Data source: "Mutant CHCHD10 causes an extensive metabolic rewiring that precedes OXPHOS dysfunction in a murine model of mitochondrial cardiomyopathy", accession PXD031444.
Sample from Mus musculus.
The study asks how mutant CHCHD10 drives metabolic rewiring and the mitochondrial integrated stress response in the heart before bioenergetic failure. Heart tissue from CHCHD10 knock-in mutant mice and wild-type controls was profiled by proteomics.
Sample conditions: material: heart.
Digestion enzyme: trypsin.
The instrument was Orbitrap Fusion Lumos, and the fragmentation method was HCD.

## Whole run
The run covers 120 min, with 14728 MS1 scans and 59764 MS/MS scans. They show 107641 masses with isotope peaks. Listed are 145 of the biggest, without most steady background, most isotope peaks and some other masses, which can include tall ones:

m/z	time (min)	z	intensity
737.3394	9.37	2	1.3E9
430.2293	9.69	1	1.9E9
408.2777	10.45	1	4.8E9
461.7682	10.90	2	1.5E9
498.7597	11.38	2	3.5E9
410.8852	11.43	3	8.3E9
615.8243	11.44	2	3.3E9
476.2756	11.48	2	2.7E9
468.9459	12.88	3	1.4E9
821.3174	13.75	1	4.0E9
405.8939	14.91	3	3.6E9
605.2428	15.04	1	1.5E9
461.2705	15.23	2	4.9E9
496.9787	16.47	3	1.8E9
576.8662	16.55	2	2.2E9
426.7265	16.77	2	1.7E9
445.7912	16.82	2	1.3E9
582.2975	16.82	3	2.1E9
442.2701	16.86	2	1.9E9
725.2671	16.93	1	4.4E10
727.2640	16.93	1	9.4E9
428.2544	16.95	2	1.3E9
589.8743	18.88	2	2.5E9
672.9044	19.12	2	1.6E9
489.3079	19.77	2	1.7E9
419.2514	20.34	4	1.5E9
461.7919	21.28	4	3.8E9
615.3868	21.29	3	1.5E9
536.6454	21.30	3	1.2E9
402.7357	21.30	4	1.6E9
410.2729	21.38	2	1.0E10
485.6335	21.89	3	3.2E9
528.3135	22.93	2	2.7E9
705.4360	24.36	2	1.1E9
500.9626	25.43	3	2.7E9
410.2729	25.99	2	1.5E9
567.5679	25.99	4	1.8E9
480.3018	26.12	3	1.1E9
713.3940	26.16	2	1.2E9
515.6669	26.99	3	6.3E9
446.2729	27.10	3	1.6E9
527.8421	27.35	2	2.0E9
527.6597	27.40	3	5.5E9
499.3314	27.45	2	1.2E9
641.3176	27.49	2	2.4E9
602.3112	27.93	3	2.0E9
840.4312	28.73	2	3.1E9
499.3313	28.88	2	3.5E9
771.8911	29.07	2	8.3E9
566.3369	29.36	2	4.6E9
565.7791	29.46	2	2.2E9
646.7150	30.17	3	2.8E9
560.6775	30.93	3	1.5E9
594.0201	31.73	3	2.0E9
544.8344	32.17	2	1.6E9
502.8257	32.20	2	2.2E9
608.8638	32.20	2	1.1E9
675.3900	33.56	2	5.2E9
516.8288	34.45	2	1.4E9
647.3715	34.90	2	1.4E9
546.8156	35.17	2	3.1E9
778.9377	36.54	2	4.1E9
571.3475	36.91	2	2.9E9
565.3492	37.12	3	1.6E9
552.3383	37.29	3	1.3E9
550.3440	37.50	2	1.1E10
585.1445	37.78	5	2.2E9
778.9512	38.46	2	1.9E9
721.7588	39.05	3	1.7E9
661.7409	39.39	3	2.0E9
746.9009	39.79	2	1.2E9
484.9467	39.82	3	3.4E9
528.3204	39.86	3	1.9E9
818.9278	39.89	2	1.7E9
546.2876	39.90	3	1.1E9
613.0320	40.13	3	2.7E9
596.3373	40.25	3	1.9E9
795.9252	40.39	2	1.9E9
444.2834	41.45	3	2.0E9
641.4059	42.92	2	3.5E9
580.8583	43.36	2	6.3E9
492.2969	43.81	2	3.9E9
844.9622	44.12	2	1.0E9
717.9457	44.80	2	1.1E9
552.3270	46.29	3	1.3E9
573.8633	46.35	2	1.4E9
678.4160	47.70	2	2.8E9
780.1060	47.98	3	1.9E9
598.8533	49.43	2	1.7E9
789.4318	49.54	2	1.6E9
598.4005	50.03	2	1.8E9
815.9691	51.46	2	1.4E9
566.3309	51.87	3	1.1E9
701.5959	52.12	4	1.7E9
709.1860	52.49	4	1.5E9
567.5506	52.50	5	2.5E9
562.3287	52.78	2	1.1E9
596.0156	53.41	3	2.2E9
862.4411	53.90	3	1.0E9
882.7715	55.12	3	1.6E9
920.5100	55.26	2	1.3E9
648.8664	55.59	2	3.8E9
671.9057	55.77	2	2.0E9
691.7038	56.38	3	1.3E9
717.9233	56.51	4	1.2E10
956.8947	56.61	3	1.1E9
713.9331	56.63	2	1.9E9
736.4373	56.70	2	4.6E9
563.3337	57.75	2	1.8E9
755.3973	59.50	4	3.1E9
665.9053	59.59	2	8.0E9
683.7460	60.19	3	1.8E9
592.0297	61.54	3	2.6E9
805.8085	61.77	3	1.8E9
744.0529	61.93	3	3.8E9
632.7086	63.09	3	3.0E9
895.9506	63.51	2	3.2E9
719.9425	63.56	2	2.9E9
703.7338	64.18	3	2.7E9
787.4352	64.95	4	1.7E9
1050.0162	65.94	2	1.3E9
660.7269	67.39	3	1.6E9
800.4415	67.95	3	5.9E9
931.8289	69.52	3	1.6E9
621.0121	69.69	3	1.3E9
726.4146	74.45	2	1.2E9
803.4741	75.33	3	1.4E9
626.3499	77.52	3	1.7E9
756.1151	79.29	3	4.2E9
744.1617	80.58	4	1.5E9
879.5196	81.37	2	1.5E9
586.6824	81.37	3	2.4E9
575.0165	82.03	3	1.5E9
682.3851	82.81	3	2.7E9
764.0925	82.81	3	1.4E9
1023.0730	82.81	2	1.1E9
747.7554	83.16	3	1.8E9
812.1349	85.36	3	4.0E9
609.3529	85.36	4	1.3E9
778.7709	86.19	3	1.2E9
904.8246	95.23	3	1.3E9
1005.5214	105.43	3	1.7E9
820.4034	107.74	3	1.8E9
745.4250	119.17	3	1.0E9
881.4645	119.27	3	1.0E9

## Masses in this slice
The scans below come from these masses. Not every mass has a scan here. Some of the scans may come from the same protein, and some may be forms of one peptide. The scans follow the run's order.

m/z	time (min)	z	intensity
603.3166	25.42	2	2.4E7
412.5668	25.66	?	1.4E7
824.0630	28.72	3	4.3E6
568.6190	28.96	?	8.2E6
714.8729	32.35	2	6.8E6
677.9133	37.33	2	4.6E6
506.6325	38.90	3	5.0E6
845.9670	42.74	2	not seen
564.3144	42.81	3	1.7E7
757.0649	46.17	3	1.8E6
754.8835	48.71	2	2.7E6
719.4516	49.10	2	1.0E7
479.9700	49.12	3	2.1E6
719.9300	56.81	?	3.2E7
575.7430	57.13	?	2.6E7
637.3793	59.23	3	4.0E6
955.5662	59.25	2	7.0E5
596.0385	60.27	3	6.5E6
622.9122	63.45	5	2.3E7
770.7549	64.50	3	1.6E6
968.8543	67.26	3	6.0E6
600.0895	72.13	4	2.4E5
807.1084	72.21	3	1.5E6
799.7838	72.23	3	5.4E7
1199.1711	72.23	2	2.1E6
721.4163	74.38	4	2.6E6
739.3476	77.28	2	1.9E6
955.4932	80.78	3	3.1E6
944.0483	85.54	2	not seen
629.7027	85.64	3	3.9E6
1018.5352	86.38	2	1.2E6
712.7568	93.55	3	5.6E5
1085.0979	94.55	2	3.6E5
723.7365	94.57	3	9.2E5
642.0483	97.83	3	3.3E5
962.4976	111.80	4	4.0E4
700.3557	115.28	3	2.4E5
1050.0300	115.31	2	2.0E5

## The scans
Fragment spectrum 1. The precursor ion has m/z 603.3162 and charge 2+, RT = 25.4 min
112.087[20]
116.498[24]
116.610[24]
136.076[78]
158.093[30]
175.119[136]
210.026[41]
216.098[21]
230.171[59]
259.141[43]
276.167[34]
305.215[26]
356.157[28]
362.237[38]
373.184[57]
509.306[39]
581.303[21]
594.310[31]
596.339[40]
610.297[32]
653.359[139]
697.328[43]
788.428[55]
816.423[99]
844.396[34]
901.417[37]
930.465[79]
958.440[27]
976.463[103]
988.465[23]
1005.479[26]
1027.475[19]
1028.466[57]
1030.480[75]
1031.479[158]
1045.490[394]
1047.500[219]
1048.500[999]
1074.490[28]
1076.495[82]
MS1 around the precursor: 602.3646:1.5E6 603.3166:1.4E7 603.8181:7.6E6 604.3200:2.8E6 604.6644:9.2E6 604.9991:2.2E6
Likeliest peptide: (+304.21)-GFSGYNTR
Chance of being right: 99%
Source protein: Isoamyl acetate-hydrolyzing esterase 1 homolog (Iah1, Q9DB29)
Matched peaks: 653.359 = b4, 175.119 = y1, 816.423 = b5, 930.465 = b6, 136.076 = immonium Y, 373.184 = y3-17, 788.428 = a5, 697.328 = y6, 259.141 = y2-17, 596.339 = b3, 509.306 = b2, 362.237 = b1, 844.396 = y7, 276.167 = y2, 610.297 = y5, 594.310 = precursor-18^2, 158.093 = y1-17, 305.215 = tag ion, 112.087 = immonium R-17

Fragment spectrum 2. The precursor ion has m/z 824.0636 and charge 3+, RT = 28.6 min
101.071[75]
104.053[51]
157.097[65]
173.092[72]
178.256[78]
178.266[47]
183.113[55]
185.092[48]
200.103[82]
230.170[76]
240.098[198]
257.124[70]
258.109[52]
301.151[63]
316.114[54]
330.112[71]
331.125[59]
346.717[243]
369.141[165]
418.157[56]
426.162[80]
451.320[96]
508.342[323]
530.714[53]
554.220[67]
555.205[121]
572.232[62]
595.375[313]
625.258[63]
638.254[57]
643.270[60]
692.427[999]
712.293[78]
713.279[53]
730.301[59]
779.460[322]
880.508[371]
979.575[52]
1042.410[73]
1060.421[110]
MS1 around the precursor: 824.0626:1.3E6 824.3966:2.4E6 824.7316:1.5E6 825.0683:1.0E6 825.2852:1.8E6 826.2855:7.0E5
Likeliest peptide: QQEGEASSQDMTAQVTSPSGK(+304.21)
Chance of being right: 99%
Source protein: Filamin-C (Flnc, Q8VHX6)
Matched peaks: 692.427 = y4, 880.508 = y6, 508.342 = y2, 779.460 = y5, 595.375 = y3, 346.717 = y4^2, 240.098 = b2-17, 369.141 = b3-17, 555.205 = b5-17, 1060.421 = b10, 451.320 = y1, 200.103 = int AQ, 426.162 = b4-17, 712.293 = b7-18, 101.071 = a1, 1042.410 = b10-18, 173.092 = int TA, 257.124 = b2, 554.220 = b5-18, 157.097 = int SP-28, 301.151 = int TAQ, 625.258 = b6-18, 572.232 = b5, 643.270 = b6, 331.125 = int SQD, 730.301 = b7, 418.157 = int SSQD, 316.114 = int EGE, 713.279 = b7-17, 258.109 = int QE, 979.575 = y7, 104.053 = immonium M, 185.092 = int SP

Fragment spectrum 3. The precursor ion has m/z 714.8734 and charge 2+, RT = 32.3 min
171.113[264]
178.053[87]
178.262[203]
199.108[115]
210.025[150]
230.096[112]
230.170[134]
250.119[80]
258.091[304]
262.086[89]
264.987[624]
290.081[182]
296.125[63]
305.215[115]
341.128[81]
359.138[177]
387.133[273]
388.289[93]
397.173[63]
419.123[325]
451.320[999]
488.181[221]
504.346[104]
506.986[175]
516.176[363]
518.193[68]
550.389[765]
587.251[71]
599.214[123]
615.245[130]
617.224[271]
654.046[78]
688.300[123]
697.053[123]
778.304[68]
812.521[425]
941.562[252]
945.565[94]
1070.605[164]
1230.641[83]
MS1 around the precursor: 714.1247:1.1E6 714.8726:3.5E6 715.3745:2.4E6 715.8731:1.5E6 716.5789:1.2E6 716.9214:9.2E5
Likeliest peptide: TPC(+57.02)EEVYVK(+304.21)
Chance of being right: 99%
Source protein: Filamin-C (Flnc, Q8VHX6)
Matched peaks: 451.320 = y1, 550.389 = y2, 812.521 = y4, 516.176 = int PC(+57.02)EE, 419.123 = int C(+57.02)EE, 258.091 = int PC(+57.02), 387.133 = int PC(+57.02)E, 617.224 = b5, 171.113 = a2, 941.562 = y5, 488.181 = b4, 290.081 = int C(+57.02)E, 359.138 = b3, 1070.605 = y6, 615.245 = int PC(+57.02)EEV, 599.214 = b5-18, 305.215 = tag ion, 199.108 = b2, 230.096 = int PC(+57.02)-28, 262.086 = int C(+57.02)E-28, 1230.641 = y7, 341.128 = b3-18, 518.193 = int C(+57.02)EEV, 778.304 = int PC(+57.02)EEVY

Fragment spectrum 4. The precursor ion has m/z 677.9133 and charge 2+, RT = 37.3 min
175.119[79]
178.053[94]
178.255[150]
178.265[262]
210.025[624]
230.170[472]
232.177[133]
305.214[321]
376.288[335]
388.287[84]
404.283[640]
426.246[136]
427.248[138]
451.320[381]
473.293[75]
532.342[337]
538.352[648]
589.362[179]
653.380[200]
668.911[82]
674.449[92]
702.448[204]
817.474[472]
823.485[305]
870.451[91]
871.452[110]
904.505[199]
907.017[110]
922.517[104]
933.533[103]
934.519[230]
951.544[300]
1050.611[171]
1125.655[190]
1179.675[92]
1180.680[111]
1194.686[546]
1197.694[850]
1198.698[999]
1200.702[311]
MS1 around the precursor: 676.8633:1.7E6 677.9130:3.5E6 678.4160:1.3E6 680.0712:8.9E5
Likeliest peptide: (+304.21)-VQGLN(+0.98)SK(+304.21)
Chance of being right: 99%
Source protein: Filamin-C (Flnc, Q8VHX6)
Matched peaks: 538.352 = y2, 404.283 = b1, 817.474 = b5, 451.320 = y1, 532.342 = b2, 376.288 = a1, 305.214 = tag ion, 823.485 = y5, 951.544 = y6, 934.519 = y6-17, 702.448 = b4, 653.380 = y3, 904.505 = b6, 589.362 = b3, 933.533 = y6-18, 674.449 = a4, 668.911 = precursor-18^2

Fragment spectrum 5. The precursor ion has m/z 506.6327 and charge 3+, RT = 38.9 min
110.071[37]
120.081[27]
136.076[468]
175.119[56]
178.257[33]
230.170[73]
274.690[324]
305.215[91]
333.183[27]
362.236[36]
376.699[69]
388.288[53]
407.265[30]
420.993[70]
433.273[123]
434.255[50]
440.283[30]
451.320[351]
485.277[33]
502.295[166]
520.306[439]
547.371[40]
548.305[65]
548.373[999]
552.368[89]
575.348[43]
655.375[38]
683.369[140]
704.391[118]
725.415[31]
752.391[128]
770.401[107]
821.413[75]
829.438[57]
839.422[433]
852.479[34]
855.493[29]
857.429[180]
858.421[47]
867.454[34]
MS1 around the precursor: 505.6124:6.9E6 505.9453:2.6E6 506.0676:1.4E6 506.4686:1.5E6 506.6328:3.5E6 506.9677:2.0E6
Likeliest peptide: (+304.21)-GASYSSIPK(+304.21)
Chance of being right: 99%
Source protein: Filamin-C (Flnc, Q8VHX6)
Matched peaks: 548.373 = y2, 136.076 = immonium Y, 520.306 = b3, 839.422 = b6-18, 451.320 = y1, 274.690 = y2^2, 857.429 = b6, 502.295 = b3-18, 683.369 = b4, 752.391 = b5-18, 433.273 = b2, 770.401 = b5, 305.215 = tag ion, 829.438 = a6, 655.375 = a4, 362.236 = b1

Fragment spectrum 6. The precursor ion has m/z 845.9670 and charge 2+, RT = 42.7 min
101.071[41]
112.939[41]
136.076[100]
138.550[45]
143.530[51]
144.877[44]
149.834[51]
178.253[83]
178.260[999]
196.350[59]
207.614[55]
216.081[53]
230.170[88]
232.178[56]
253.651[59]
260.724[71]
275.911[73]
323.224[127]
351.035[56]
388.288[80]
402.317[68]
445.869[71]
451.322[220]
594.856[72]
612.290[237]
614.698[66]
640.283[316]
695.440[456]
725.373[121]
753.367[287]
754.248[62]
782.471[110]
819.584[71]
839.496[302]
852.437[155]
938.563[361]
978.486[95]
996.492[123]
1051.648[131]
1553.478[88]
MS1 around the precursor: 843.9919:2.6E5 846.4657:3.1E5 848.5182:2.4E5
Likeliest peptide: YGGPQHIVGSPFK(+304.21)
Chance of being right: 99%
Source protein: Filamin-C (Flnc, Q8VHX6)
Matched peaks: 695.440 = y3, 938.563 = y6, 640.283 = b6, 839.496 = y5, 753.367 = b7, 612.290 = b12-17^2, 451.322 = y1, 852.437 = b8, 1051.648 = y7, 996.492 = b10, 725.373 = a7, 782.471 = y4, 136.076 = immonium Y, 978.486 = b10-18, 594.856 = y8^2, 101.071 = immonium Q

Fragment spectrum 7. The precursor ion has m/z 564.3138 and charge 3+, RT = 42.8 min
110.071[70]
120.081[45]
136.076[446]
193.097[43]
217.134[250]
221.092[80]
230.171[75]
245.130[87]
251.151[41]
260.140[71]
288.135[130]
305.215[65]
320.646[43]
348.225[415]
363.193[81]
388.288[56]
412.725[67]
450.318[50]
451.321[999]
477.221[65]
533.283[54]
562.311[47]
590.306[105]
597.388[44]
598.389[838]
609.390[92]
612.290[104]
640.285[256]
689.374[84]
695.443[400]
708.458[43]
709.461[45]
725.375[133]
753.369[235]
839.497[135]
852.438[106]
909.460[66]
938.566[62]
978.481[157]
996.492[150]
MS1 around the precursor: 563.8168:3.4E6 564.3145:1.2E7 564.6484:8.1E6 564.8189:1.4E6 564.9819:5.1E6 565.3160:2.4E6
Same neutral mass as scan 6, in a different charge state and at about the same time. The peaks in common include that scan's b6, b7, b8, b10, y1, y3, y5 and y6.
Likeliest peptide: YGGPQHIVGSPFK(+304.21)
Chance of being right: 99%
Source protein: Filamin-C (Flnc, Q8VHX6)
Matched peaks: 451.321 = y1, 598.389 = y2, 136.076 = immonium Y, 348.225 = y3^2, 695.443 = y3, 640.285 = b6, 217.134 = int PF-28, 753.369 = b7, 978.481 = b10-18, 996.492 = b10, 839.497 = y5, 725.375 = a7, 852.438 = b8, 612.290 = a6, 245.130 = int PF, 221.092 = b2, 110.071 = immonium H, 909.460 = b9, 305.215 = tag ion, 938.566 = y6, 120.081 = immonium F, 193.097 = a2, 320.646 = b6^2, 251.151 = int HI

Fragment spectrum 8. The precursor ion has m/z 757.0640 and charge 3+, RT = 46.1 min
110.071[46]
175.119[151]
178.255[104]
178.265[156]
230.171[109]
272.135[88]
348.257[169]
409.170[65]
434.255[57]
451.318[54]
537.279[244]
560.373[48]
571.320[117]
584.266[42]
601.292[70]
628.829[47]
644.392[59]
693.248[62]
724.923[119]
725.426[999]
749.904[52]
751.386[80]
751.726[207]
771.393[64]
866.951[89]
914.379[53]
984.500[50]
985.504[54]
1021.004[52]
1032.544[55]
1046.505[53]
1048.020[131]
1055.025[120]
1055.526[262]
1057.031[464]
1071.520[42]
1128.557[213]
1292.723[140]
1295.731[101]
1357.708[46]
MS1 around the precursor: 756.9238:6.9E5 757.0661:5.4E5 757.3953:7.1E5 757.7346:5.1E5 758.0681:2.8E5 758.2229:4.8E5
Likeliest peptide: RDTVEVALEDK(+304.21)GDNTFR
Chance of being right: 99%
Source protein: Filamin-C (Flnc, Q8VHX6)
Matched peaks: 1057.031 = y16^2, 537.279 = y4, 1128.557 = b10, 751.726 = precursor-17^3 13C, 175.119 = y1, 1048.020 = b16^2, 571.320 = y7^2, 866.951 = b13^2, 272.135 = b2, 751.386 = precursor-17^3, 601.292 = b5, 771.393 = b7, 749.904 = y10^2, 628.829 = y8^2, 584.266 = b5-17

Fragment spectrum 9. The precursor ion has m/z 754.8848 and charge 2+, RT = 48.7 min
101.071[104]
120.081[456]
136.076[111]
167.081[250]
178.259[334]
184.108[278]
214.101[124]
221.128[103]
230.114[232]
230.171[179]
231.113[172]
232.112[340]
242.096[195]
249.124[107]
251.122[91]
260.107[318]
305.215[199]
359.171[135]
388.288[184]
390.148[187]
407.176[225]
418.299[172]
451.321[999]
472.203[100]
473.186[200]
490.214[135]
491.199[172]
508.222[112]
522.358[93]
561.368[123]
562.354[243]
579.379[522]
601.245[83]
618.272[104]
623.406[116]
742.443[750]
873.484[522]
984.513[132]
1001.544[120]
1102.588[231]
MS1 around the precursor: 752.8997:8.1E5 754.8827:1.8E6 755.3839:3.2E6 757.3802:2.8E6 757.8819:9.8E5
Likeliest peptide: QMFTQMYQK(+304.21)
Chance of being right: 99%
Source protein: Annexin A7 (Anxa7, Q07076)
Matched peaks: 451.321 = y1, 742.443 = y3, 579.379 = y2, 873.484 = y4, 120.081 = immonium F, 232.112 = a2, 260.107 = b2, 562.354 = y2-17, 230.114 = int TQ, 1102.588 = y6, 407.176 = b3, 305.215 = tag ion, 242.096 = b2-18, 390.148 = b3-17, 231.113 = int FT-18, 491.199 = b4-17, 490.214 = b4-18, 984.513 = y5-17, 561.368 = y2-18, 1001.544 = y5, 508.222 = b4, 136.076 = immonium Y, 249.124 = int FT, 101.071 = a1, 618.272 = b5-18, 221.128 = int FT-28

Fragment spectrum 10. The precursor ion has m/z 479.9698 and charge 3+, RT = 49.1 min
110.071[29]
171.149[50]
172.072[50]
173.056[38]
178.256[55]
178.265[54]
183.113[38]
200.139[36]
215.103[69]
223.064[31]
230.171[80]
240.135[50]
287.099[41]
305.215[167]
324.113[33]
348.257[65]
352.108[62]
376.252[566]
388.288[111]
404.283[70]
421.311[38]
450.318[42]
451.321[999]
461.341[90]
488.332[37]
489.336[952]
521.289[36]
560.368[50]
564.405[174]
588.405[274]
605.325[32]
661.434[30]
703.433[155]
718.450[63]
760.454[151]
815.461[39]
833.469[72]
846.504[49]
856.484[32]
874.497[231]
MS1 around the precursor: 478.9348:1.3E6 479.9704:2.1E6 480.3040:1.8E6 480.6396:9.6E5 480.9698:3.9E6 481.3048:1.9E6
Likeliest peptide: (+304.21)-AIVDGNLK(+304.21)
Chance of being right: 99%
Source protein: Filamin-C (Flnc, Q8VHX6) (or a close relative)
Matched peaks: 451.321 = y1, 489.336 = b2, 376.252 = b1, 588.405 = b3, 874.497 = b6, 564.405 = y2, 305.215 = tag ion, 703.433 = b4, 760.454 = b5, 461.341 = a2, 833.469 = y5-17, 215.103 = int VD, 348.257 = a1, 718.450 = y4-17, 172.072 = int GN, 846.504 = a6, 287.099 = int DGN, 173.056 = int DG, 856.484 = b6-18

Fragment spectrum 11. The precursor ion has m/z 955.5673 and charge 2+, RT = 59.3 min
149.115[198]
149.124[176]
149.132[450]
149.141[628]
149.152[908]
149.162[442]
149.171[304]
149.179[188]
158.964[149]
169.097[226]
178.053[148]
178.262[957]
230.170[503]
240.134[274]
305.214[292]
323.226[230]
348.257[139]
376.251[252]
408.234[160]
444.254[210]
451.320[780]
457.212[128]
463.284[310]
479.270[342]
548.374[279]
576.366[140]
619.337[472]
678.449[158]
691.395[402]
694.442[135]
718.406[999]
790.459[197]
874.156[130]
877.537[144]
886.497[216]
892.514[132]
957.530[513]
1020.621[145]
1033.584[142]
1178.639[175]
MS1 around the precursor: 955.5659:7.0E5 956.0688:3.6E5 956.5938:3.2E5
Likeliest peptide: (+304.21)-ASIDVTAAAQNIK(+304.21)
Chance of being right: 99%
Source protein: Integrin alpha-6 (Itga6, Q61739)
Matched peaks: 451.320 = y1, 691.395 = b4, 463.284 = b2, 305.214 = tag ion, 548.374 = a3, 376.251 = b1, 790.459 = b5, 678.449 = y3, 877.537 = y5, 1033.584 = b8, 576.366 = b3, 348.257 = a1

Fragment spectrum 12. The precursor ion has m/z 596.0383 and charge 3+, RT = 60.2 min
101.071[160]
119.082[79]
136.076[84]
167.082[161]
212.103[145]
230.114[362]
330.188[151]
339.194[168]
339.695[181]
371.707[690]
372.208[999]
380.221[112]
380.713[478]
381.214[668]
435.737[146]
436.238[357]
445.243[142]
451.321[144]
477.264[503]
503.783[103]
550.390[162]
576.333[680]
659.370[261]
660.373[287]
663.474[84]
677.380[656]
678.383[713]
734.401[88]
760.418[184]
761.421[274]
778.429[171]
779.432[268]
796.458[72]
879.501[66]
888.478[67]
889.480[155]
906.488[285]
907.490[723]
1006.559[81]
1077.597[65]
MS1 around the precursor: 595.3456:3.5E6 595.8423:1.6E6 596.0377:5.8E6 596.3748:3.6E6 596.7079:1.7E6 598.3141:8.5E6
Likeliest peptide: EK(+304.21)GDYILIVK(+304.21)
Chance of being right: 45%
Also possible: EK(+304.21)DGYILIVK(+304.21) - 15%; anything else - 40%
Source protein: Filamin-C (Flnc, Q8VHX6), if the peptide is right
Matched peaks, taking the likeliest candidate: 550.390 = y2, 451.321 = y1, 734.401 = b4, 663.474 = y3, 136.076 = immonium Y

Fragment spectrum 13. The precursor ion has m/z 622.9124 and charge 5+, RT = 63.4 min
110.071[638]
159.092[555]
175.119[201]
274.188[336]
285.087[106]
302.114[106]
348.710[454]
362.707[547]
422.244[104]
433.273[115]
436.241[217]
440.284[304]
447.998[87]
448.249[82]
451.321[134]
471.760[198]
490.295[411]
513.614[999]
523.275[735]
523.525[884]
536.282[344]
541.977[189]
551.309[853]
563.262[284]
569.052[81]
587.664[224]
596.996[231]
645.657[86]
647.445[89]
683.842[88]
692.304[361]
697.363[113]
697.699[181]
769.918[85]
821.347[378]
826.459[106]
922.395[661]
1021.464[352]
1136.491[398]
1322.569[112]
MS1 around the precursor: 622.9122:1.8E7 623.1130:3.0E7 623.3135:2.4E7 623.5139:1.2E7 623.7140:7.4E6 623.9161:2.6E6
Likeliest peptide: unknown

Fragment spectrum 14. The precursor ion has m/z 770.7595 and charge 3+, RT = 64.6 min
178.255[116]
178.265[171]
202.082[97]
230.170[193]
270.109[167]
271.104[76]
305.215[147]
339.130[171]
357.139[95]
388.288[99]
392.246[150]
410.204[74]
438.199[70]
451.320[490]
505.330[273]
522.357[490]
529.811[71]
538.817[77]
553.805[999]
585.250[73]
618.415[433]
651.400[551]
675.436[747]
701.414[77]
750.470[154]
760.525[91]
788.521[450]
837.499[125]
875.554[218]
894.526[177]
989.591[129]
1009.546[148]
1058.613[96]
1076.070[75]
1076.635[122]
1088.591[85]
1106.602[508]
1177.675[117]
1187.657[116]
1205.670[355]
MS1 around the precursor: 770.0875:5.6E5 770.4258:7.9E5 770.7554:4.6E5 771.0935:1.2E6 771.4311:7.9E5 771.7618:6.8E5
Likeliest peptide: (+304.21)-SLLGLSNSEPNGSVEAK(+304.21)
Chance of being right: 90%
Source protein: Striatin-3 (Strn3, Q9ERG2)
Matched peaks: 675.436 = b4, 651.400 = y3, 451.320 = y1, 522.357 = y2, 788.521 = b5, 618.415 = b3, 1205.670 = b9, 505.330 = b2, 875.554 = b6, 894.526 = y6, 750.470 = y4, 392.246 = b1, 305.215 = tag ion, 989.591 = b7, 837.499 = y5, 1076.635 = b8, 1177.675 = a9, 1187.657 = b9-18, 202.082 = int SN, 1058.613 = b8-18, 760.525 = a5, 1088.591 = y8-17

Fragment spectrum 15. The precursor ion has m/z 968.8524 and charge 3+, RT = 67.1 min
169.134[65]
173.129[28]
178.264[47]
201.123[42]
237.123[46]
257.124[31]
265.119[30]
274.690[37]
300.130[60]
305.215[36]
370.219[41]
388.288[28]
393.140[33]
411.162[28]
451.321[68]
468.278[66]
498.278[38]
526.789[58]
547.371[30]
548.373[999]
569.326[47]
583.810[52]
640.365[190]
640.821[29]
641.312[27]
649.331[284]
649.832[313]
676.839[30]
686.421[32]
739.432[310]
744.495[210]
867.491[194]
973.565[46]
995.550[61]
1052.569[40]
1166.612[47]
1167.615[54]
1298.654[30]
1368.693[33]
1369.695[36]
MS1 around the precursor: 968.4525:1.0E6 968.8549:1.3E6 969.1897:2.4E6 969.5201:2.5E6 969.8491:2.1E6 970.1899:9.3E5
Likeliest peptide: (+304.21)-YTAVQQGNMAVTVTYGGDPVPK(+304.21)
Chance of being right: 99%
Source protein: Filamin-C (Flnc, Q8VHX6)
Matched peaks: 548.373 = y2, 739.432 = b4, 744.495 = y4, 867.491 = b5, 640.365 = b3, 451.321 = y1, 468.278 = b1, 995.550 = b6, 300.130 = int QGN, 1167.615 = b8 13C, 569.326 = b2, 1166.612 = b8, 973.565 = y7, 237.123 = int TY-28, 201.123 = int VT, 1052.569 = b7, 274.690 = y2^2, 305.215 = tag ion, 1369.695 = b10 13C, 393.140 = int YGGD, 1368.693 = b10, 257.124 = int QQ, 265.119 = int TY, 173.129 = int VT-28

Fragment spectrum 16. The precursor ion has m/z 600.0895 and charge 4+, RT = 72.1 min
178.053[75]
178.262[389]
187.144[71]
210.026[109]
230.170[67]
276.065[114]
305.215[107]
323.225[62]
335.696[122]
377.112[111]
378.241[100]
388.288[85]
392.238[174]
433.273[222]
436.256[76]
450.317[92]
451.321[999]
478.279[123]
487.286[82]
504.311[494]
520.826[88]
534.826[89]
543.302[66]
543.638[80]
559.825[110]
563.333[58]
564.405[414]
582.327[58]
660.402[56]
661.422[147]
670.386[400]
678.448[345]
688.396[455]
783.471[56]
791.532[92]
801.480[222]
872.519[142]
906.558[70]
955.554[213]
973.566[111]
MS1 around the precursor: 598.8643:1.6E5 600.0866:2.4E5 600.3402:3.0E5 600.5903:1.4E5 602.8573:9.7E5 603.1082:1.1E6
Likeliest peptide: (+304.21)-QAPSIATIGSTC(+57.02)DLNLK(+304.21)
Chance of being right: 99%
Source protein: Filamin-C (Flnc, Q8VHX6)
Matched peaks: 451.321 = y1, 504.311 = b2, 688.396 = b4, 564.405 = y2, 670.386 = b4-18, 678.448 = y3, 801.480 = b5, 433.273 = b1, 955.554 = b7-18, 661.422 = y3-17, 872.519 = b6, 276.065 = int C(+57.02)D, 377.112 = int TC(+57.02)D, 973.566 = b7, 305.215 = tag ion, 791.532 = y4, 487.286 = b2-17, 906.558 = y5, 783.471 = b5-18, 660.402 = a4

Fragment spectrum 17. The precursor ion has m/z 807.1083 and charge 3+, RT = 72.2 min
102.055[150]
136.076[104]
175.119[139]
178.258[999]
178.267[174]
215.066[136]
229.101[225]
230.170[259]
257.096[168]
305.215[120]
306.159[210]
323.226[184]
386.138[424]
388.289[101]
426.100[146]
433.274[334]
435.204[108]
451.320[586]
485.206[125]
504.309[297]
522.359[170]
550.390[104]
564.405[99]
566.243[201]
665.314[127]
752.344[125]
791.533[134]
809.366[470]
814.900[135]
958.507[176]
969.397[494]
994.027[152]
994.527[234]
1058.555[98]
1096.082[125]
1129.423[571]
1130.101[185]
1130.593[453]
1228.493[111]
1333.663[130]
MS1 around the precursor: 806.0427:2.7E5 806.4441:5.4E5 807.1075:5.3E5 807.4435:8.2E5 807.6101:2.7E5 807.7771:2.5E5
Likeliest peptide: (+304.21)-QAPSIATIGSTC(+57.02)DLNLK(+304.21), carrying a sodium ion in place of a proton (+21.982 Da) at an undetermined site
Chance of being right: 40%
Also possible: anything else - 60%
Source protein: Filamin-C (Flnc, Q8VHX6), if the peptide is right
Matched peaks: 451.320 = y1, 433.274 = b1, 504.309 = b2, 994.527 = y16^2 13C, 958.507 = y15^2, 994.027 = y16^2, 791.533 = y4, 1333.663 = y9, 305.215 = tag ion, 564.405 = y2

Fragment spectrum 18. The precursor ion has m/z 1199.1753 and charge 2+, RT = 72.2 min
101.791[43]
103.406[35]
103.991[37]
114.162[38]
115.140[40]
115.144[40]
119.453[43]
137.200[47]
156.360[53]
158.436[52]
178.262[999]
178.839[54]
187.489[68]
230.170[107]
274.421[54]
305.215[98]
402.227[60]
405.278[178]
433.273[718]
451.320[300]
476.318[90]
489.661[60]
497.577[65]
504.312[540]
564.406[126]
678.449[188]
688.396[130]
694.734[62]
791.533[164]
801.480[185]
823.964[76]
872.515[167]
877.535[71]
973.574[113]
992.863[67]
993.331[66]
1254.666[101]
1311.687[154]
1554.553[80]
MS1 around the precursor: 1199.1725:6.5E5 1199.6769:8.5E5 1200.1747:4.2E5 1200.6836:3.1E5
Same neutral mass as scan 16, in a different charge state and at about the same time. Recurring here: that scan's b4, b5, b6, b7, y1, y2, y3 and y4.
Likeliest peptide: (+304.21)-QAPSIATIGSTC(+57.02)DLNLK(+304.21)
Chance of being right: 99%
Source protein: Filamin-C (Flnc, Q8VHX6)
Matched peaks: 433.273 = b1, 504.312 = b2, 451.320 = y1, 678.449 = y3, 801.480 = b5, 405.278 = a1, 872.515 = b6, 791.533 = y4, 1311.687 = y9, 688.396 = b4, 564.406 = y2, 973.574 = b7, 1254.666 = y8, 305.215 = tag ion, 476.318 = a2

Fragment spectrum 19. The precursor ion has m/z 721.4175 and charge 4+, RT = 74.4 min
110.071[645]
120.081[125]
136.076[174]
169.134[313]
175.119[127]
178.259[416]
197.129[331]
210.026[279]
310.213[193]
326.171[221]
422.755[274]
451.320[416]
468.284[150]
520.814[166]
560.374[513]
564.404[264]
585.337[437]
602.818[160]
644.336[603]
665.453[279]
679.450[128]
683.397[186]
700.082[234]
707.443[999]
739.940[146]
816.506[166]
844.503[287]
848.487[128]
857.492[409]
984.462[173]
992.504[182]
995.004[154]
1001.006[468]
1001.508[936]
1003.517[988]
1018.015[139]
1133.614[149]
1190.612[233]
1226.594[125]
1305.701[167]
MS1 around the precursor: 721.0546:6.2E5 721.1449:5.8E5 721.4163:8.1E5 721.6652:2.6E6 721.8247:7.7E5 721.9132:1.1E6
Likeliest peptide: (+304.21)-ALAFHPVEPVLVTASEDHTLK(+304.21)
Chance of being right: 90%
Source protein: Striatin-3 (Strn3, Q9ERG2)
Matched peaks: 707.443 = b4, 110.071 = immonium H, 560.374 = b3, 585.337 = b8^2, 451.320 = y1, 857.492 = y13^2, 197.129 = int PV, 169.134 = int PV-28, 844.503 = b5, 665.453 = y3, 422.755 = b5^2, 564.404 = y2, 326.171 = int PVE, 310.213 = int PVL, 683.397 = b10^2, 1305.701 = y9, 520.814 = b7^2, 816.506 = a5, 1133.614 = y7, 739.940 = b11^2, 679.450 = a4, 848.487 = y13-18^2, 120.081 = immonium F

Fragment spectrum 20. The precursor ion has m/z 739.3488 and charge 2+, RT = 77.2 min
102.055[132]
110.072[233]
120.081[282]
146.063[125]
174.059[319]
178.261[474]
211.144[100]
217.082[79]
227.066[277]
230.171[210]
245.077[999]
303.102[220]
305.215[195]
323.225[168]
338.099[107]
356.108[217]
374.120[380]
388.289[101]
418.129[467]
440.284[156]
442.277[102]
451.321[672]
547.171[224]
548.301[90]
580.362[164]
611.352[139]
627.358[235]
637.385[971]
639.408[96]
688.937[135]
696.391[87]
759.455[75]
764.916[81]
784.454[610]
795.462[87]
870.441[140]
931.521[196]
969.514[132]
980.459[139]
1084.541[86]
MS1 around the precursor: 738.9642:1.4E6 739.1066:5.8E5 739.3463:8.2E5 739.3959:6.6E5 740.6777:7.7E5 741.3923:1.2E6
Likeliest peptide: (+42.01)-MEDEFFGEK(+304.21)
Chance of being right: 99%
Source protein: Ubiquitin-like-conjugating enzyme ATG10 (Atg10, Q8R1P4)
Matched peaks: 245.077 = int ED, 637.385 = y3, 451.321 = y1, 784.454 = y4, 418.129 = b3, 374.120 = int EDE, 174.059 = b1, 120.081 = immonium F, 227.066 = int ED-18, 547.171 = b4, 303.102 = b2, 356.108 = int EDE-18, 931.521 = y5, 305.215 = tag ion, 580.362 = y2, 102.055 = immonium E, 146.063 = a1, 217.082 = int ED-28

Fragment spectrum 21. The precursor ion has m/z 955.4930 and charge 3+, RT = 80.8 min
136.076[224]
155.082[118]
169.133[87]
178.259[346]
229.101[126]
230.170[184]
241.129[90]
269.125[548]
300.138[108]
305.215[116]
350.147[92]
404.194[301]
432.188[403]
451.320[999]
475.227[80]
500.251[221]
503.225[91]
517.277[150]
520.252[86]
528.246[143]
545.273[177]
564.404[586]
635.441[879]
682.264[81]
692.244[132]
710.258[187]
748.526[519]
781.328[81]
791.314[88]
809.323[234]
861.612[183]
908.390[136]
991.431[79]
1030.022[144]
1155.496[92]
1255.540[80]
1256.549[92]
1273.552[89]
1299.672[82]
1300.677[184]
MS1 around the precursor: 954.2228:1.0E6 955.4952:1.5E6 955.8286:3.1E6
Likeliest peptide: EC(+57.02)PEGHVVTYTPMAPGNYLIAIK(+304.21)
Chance of being right: 90%
Source protein: Filamin-C (Flnc, Q8VHX6)
Matched peaks: 451.320 = y1, 635.441 = y3, 564.404 = y2, 269.125 = int PGN, 748.526 = y4, 432.188 = int PGNY, 809.323 = b7, 136.076 = immonium Y, 710.258 = b6, 861.612 = y5, 545.273 = int PGNYL, 908.390 = b8, 692.244 = b6-18, 229.101 = int PM, 155.082 = int PG, 305.215 = tag ion, 300.138 = int PMA, 1256.549 = b11-18 13C, 1273.552 = b11, 791.314 = b7-18, 520.252 = int PEGHV, 682.264 = a6, 781.328 = a7, 1255.540 = b11-18, 991.431 = b9-18

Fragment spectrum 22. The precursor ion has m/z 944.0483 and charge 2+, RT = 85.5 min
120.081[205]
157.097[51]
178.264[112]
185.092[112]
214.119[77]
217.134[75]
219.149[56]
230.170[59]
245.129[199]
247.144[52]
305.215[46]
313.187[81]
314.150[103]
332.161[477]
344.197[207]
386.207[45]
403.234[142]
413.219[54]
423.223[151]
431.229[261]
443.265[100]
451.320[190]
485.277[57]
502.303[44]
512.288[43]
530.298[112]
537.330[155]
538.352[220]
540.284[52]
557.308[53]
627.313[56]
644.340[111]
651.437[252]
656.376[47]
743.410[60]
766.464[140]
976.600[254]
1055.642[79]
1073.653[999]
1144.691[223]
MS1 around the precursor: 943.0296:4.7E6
Likeliest peptide: SPFVVNVAPPLDLSK(+304.21)
Chance of being right: 99%
Source protein: Filamin-C (Flnc, Q8VHX6)
Matched peaks: 1073.653 = y7, 332.161 = b3, 431.229 = b4, 976.600 = y6, 651.437 = y3, 1144.691 = y8, 538.352 = y2, 344.197 = int PFV, 120.081 = immonium F, 245.129 = int PF, 451.320 = y1, 537.330 = y7^2, 423.223 = int PPLD, 403.234 = a4, 766.464 = y4, 185.092 = b2, 530.298 = b5, 644.340 = b6, 314.150 = b3-18, 443.265 = int PFVV, 313.187 = int VVN, 1055.642 = y7-18, 214.119 = int VN, 217.134 = int PF-28, 743.410 = b7, 219.149 = int FV-28, 627.313 = b6-17, 413.219 = b4-18, 557.308 = int PFVVN, 247.144 = int FV, 157.097 = a2, 656.376 = int PFVVNV, 305.215 = tag ion, 502.303 = a5, 512.288 = b5-18

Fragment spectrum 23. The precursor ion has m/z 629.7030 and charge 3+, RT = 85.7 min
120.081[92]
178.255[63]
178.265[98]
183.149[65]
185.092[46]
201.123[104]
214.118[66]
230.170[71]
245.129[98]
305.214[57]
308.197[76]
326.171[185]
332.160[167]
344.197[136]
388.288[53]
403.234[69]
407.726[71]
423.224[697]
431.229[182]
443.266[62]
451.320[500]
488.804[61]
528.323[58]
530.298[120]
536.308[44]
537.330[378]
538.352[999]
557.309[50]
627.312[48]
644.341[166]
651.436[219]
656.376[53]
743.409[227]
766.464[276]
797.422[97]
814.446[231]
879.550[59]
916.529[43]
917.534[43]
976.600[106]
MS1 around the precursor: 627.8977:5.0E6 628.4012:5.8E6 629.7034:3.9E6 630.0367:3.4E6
Same neutral mass as scan 22, in a different charge state and at about the same time. The peaks in common include scan 22's b6, b7, y1, y2, y3, y4, y6 and y7^2.
Likeliest peptide: SPFVVNVAPPLDLSK(+304.21)
Chance of being right: 99%
Source protein: Filamin-C (Flnc, Q8VHX6)
Matched peaks: 538.352 = y2, 423.224 = int PPLD, 451.320 = y1, 537.330 = y7^2, 766.464 = y4, 814.446 = b8, 743.409 = b7, 651.436 = y3, 326.171 = int PLD, 431.229 = b4, 332.160 = b3, 644.341 = b6, 344.197 = int PFV, 530.298 = b5, 976.600 = y6, 201.123 = int LS, 245.129 = int PF, 797.422 = b8-17, 120.081 = immonium F, 308.197 = int PPL, 403.234 = a4, 214.118 = int VN, 443.266 = int PFVV, 488.804 = y6^2, 879.550 = y5, 528.323 = y7-18^2, 305.214 = tag ion, 656.376 = int PFVVNV, 557.309 = int PFVVN, 627.312 = b6-17, 185.092 = b2, 536.308 = int PPLDL

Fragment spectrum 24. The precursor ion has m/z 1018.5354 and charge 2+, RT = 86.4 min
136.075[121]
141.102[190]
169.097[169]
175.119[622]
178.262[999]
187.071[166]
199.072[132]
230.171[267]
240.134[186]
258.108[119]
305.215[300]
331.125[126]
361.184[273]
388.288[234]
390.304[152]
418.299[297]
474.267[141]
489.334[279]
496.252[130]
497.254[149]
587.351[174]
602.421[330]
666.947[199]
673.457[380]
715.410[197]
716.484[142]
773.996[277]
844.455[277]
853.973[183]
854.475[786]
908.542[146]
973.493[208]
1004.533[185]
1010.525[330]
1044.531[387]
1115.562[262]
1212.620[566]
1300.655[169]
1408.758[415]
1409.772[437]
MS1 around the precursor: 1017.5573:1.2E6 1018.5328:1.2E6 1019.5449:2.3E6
Likeliest peptide: unknown

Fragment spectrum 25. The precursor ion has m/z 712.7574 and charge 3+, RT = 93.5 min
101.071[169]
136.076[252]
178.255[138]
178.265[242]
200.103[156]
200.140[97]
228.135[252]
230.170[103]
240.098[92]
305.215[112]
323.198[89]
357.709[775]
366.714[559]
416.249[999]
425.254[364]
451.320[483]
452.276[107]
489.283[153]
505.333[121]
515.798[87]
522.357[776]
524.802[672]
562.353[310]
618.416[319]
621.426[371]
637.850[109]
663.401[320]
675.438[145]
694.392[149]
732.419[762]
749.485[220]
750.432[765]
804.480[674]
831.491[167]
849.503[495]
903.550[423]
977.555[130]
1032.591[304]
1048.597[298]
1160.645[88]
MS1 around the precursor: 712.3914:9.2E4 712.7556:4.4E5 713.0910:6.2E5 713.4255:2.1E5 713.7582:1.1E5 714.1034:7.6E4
Likeliest peptide: (+304.21)-SLLGEVEQNLQVAK(+304.21)
Chance of being right: 99%
Source protein: Periplakin (Ppl, G5E898)
Matched peaks: 522.357 = y2, 804.480 = b5, 451.320 = y1, 903.550 = b6, 621.426 = y3, 618.416 = b3, 1032.591 = b7, 749.485 = y4, 101.071 = immonium Q, 675.438 = b4, 505.333 = b2, 305.215 = tag ion, 1160.645 = b8

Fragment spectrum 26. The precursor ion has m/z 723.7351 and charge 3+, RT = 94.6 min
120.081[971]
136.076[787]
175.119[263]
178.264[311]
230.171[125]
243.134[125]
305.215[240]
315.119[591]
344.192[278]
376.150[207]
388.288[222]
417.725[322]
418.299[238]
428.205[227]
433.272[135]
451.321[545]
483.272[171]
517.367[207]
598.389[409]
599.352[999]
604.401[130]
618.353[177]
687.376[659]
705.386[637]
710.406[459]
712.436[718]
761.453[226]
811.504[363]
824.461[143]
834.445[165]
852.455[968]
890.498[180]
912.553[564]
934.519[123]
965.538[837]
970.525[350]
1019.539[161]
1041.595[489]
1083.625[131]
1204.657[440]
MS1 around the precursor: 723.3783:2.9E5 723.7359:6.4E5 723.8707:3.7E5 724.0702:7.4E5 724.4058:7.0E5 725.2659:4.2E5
Likeliest peptide: (+304.21)-QNASFLYETVLPVVER
Chance of being right: 99%
Source protein: Exocyst complex component 8 (Exoc8, Q6PGF7)
Matched peaks: 599.352 = y5, 120.081 = immonium F, 852.455 = b5, 965.538 = b6, 136.076 = immonium Y, 712.436 = y6, 687.376 = b4-18, 705.386 = b4, 912.553 = y8, 1041.595 = y9, 1204.657 = y10, 811.504 = y7, 175.119 = y1, 305.215 = tag ion, 618.353 = b3, 834.445 = b5-18, 824.461 = a5, 433.272 = b1

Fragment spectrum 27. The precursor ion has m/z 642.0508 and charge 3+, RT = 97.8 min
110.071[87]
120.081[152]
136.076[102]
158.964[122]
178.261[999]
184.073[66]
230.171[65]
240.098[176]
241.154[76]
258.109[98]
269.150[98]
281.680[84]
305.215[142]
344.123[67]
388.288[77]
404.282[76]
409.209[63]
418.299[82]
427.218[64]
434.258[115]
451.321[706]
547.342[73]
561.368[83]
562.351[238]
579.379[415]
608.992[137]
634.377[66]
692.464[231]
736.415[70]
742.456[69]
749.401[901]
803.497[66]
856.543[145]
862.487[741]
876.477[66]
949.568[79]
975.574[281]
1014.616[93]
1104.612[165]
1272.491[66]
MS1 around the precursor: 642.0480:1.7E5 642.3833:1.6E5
Likeliest peptide: (+304.21)-ELSDLIEQLQK(+304.21)
Chance of being right: 99%
Source protein: Periplakin (Ppl, G5E898)
Matched peaks: 749.401 = b4, 862.487 = b5, 451.321 = y1, 579.379 = y2, 975.574 = b6, 562.351 = y2-17, 692.464 = y3, 240.098 = int EQ-18, 1104.612 = b7, 305.215 = tag ion, 434.258 = b1, 258.109 = int EQ, 281.680 = y2-17^2, 561.368 = y2-18, 949.568 = y5, 547.342 = b2, 634.377 = b3, 803.497 = y4-17

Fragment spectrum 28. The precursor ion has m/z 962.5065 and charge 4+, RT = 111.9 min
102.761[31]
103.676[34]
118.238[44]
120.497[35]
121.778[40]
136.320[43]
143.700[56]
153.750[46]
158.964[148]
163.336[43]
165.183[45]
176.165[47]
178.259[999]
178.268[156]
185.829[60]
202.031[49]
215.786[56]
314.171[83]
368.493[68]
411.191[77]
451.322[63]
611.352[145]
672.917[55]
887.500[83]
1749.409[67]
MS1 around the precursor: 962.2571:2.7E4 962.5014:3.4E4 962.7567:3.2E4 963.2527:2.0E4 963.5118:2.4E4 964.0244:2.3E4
Likeliest peptide: unidentified

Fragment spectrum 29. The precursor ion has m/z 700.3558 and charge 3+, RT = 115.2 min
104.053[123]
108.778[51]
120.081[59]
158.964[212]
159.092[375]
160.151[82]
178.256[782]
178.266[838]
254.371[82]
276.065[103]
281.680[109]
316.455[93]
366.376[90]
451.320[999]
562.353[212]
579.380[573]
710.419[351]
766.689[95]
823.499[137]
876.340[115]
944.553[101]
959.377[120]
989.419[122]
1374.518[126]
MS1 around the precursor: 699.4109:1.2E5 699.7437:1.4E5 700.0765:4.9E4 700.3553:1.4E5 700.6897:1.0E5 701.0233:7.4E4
Likeliest peptide: DC(+57.02)GTDVLDLWTLMQK(+304.21)
Chance of being right: 99%
Source protein: Isoamyl acetate-hydrolyzing esterase 1 homolog (Iah1, Q9DB29)
Matched peaks: 451.320 = y1, 579.380 = y2, 159.092 = immonium W, 710.419 = y3, 562.353 = y2-17, 823.499 = y4, 104.053 = immonium M, 989.419 = b9, 876.340 = b8, 281.680 = y2-17^2, 276.065 = b2

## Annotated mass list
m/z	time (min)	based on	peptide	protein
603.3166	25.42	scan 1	(+304.21)-GFSGYNTR	Iah1
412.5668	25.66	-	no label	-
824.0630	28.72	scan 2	QQEGEASSQDMTAQVTSPSGK(+304.21)	Flnc
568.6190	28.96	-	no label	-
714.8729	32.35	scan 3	TPC(+57.02)EEVYVK(+304.21)	Flnc
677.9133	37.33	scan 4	(+304.21)-VQGLN(+0.98)SK(+304.21)	Flnc
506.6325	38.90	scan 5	(+304.21)-GASYSSIPK(+304.21)	Flnc
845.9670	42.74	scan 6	YGGPQHIVGSPFK(+304.21)	Flnc
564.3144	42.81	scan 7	YGGPQHIVGSPFK(+304.21)	Flnc
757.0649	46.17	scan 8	RDTVEVALEDK(+304.21)GDNTFR	Flnc
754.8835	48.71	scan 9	QMFTQMYQK(+304.21)	Anxa7
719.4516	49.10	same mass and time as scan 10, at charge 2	(+304.21)-AIVDGNLK(+304.21)	Flnc (or a close relative)
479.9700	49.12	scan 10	(+304.21)-AIVDGNLK(+304.21)	Flnc (or a close relative)
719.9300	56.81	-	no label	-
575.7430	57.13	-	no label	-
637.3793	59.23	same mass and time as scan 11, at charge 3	(+304.21)-ASIDVTAAAQNIK(+304.21)	Itga6
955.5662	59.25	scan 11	(+304.21)-ASIDVTAAAQNIK(+304.21)	Itga6
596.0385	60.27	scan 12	EK(+304.21)GDYILIVK(+304.21) (only a guess)	Flnc, if the peptide is right
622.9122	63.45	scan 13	no label	-
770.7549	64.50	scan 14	(+304.21)-SLLGLSNSEPNGSVEAK(+304.21)	Strn3
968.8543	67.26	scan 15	(+304.21)-YTAVQQGNMAVTVTYGGDPVPK(+304.21)	Flnc
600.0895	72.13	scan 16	(+304.21)-QAPSIATIGSTC(+57.02)DLNLK(+304.21)	Flnc
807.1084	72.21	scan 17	(+304.21)-QAPSIATIGSTC(+57.02)DLNLK(+304.21), carrying a sodium ion in place of a proton (+21.982 Da) at an undetermined site (only a guess)	Flnc, if the peptide is right
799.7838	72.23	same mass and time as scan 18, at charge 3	(+304.21)-QAPSIATIGSTC(+57.02)DLNLK(+304.21)	Flnc
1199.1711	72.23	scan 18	(+304.21)-QAPSIATIGSTC(+57.02)DLNLK(+304.21)	Flnc
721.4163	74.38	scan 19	(+304.21)-ALAFHPVEPVLVTASEDHTLK(+304.21)	Strn3
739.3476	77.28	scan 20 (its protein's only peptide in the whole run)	(+42.01)-MEDEFFGEK(+304.21)	Atg10 (rests on one peptide)
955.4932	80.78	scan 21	EC(+57.02)PEGHVVTYTPMAPGNYLIAIK(+304.21)	Flnc
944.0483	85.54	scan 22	SPFVVNVAPPLDLSK(+304.21)	Flnc
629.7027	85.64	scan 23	SPFVVNVAPPLDLSK(+304.21)	Flnc
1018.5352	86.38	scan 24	no label	-
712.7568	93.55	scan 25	(+304.21)-SLLGEVEQNLQVAK(+304.21)	Ppl
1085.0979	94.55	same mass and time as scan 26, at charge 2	(+304.21)-QNASFLYETVLPVVER	Exoc8
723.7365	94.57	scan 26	(+304.21)-QNASFLYETVLPVVER	Exoc8
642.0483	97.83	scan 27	(+304.21)-ELSDLIEQLQK(+304.21)	Ppl
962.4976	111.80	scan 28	no label	-
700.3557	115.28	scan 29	DC(+57.02)GTDVLDLWTLMQK(+304.21)	Iah1
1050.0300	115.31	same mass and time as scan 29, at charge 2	DC(+57.02)GTDVLDLWTLMQK(+304.21)	Iah1

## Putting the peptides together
- Scans 1 and 29: 2 peptides of Isoamyl acetate-hydrolyzing esterase 1 homolog (Iah1, Q9DB29). These scans cover residues 53-60 and 172-186 of its 249 residues.
- Scans 2, 3, 4, 5, 6, 7, 8, 10, 15, 16, 18, 21, 22 and 23: 11 peptides of Filamin-C (Flnc, Q8VHX6). These scans cover residues 122-129, 422-438, 933-969, 972-978, 2144-2160, 2241-2261, 2555-2590, 2623-2631 and 2678-2686 of its 2726 residues. 1 of the peptides could also come from a close relative. Scans 12 and 17 may belong here too.
- Scans 14 and 19: 2 peptides of Striatin-3 (Strn3, Q9ERG2). These scans cover residues 202-218 and 484-504 of its 796 residues.
- Scans 25 and 27: 2 peptides of Periplakin (Ppl, G5E898). These scans cover residues 26-36 and 665-678 of its 1754 residues.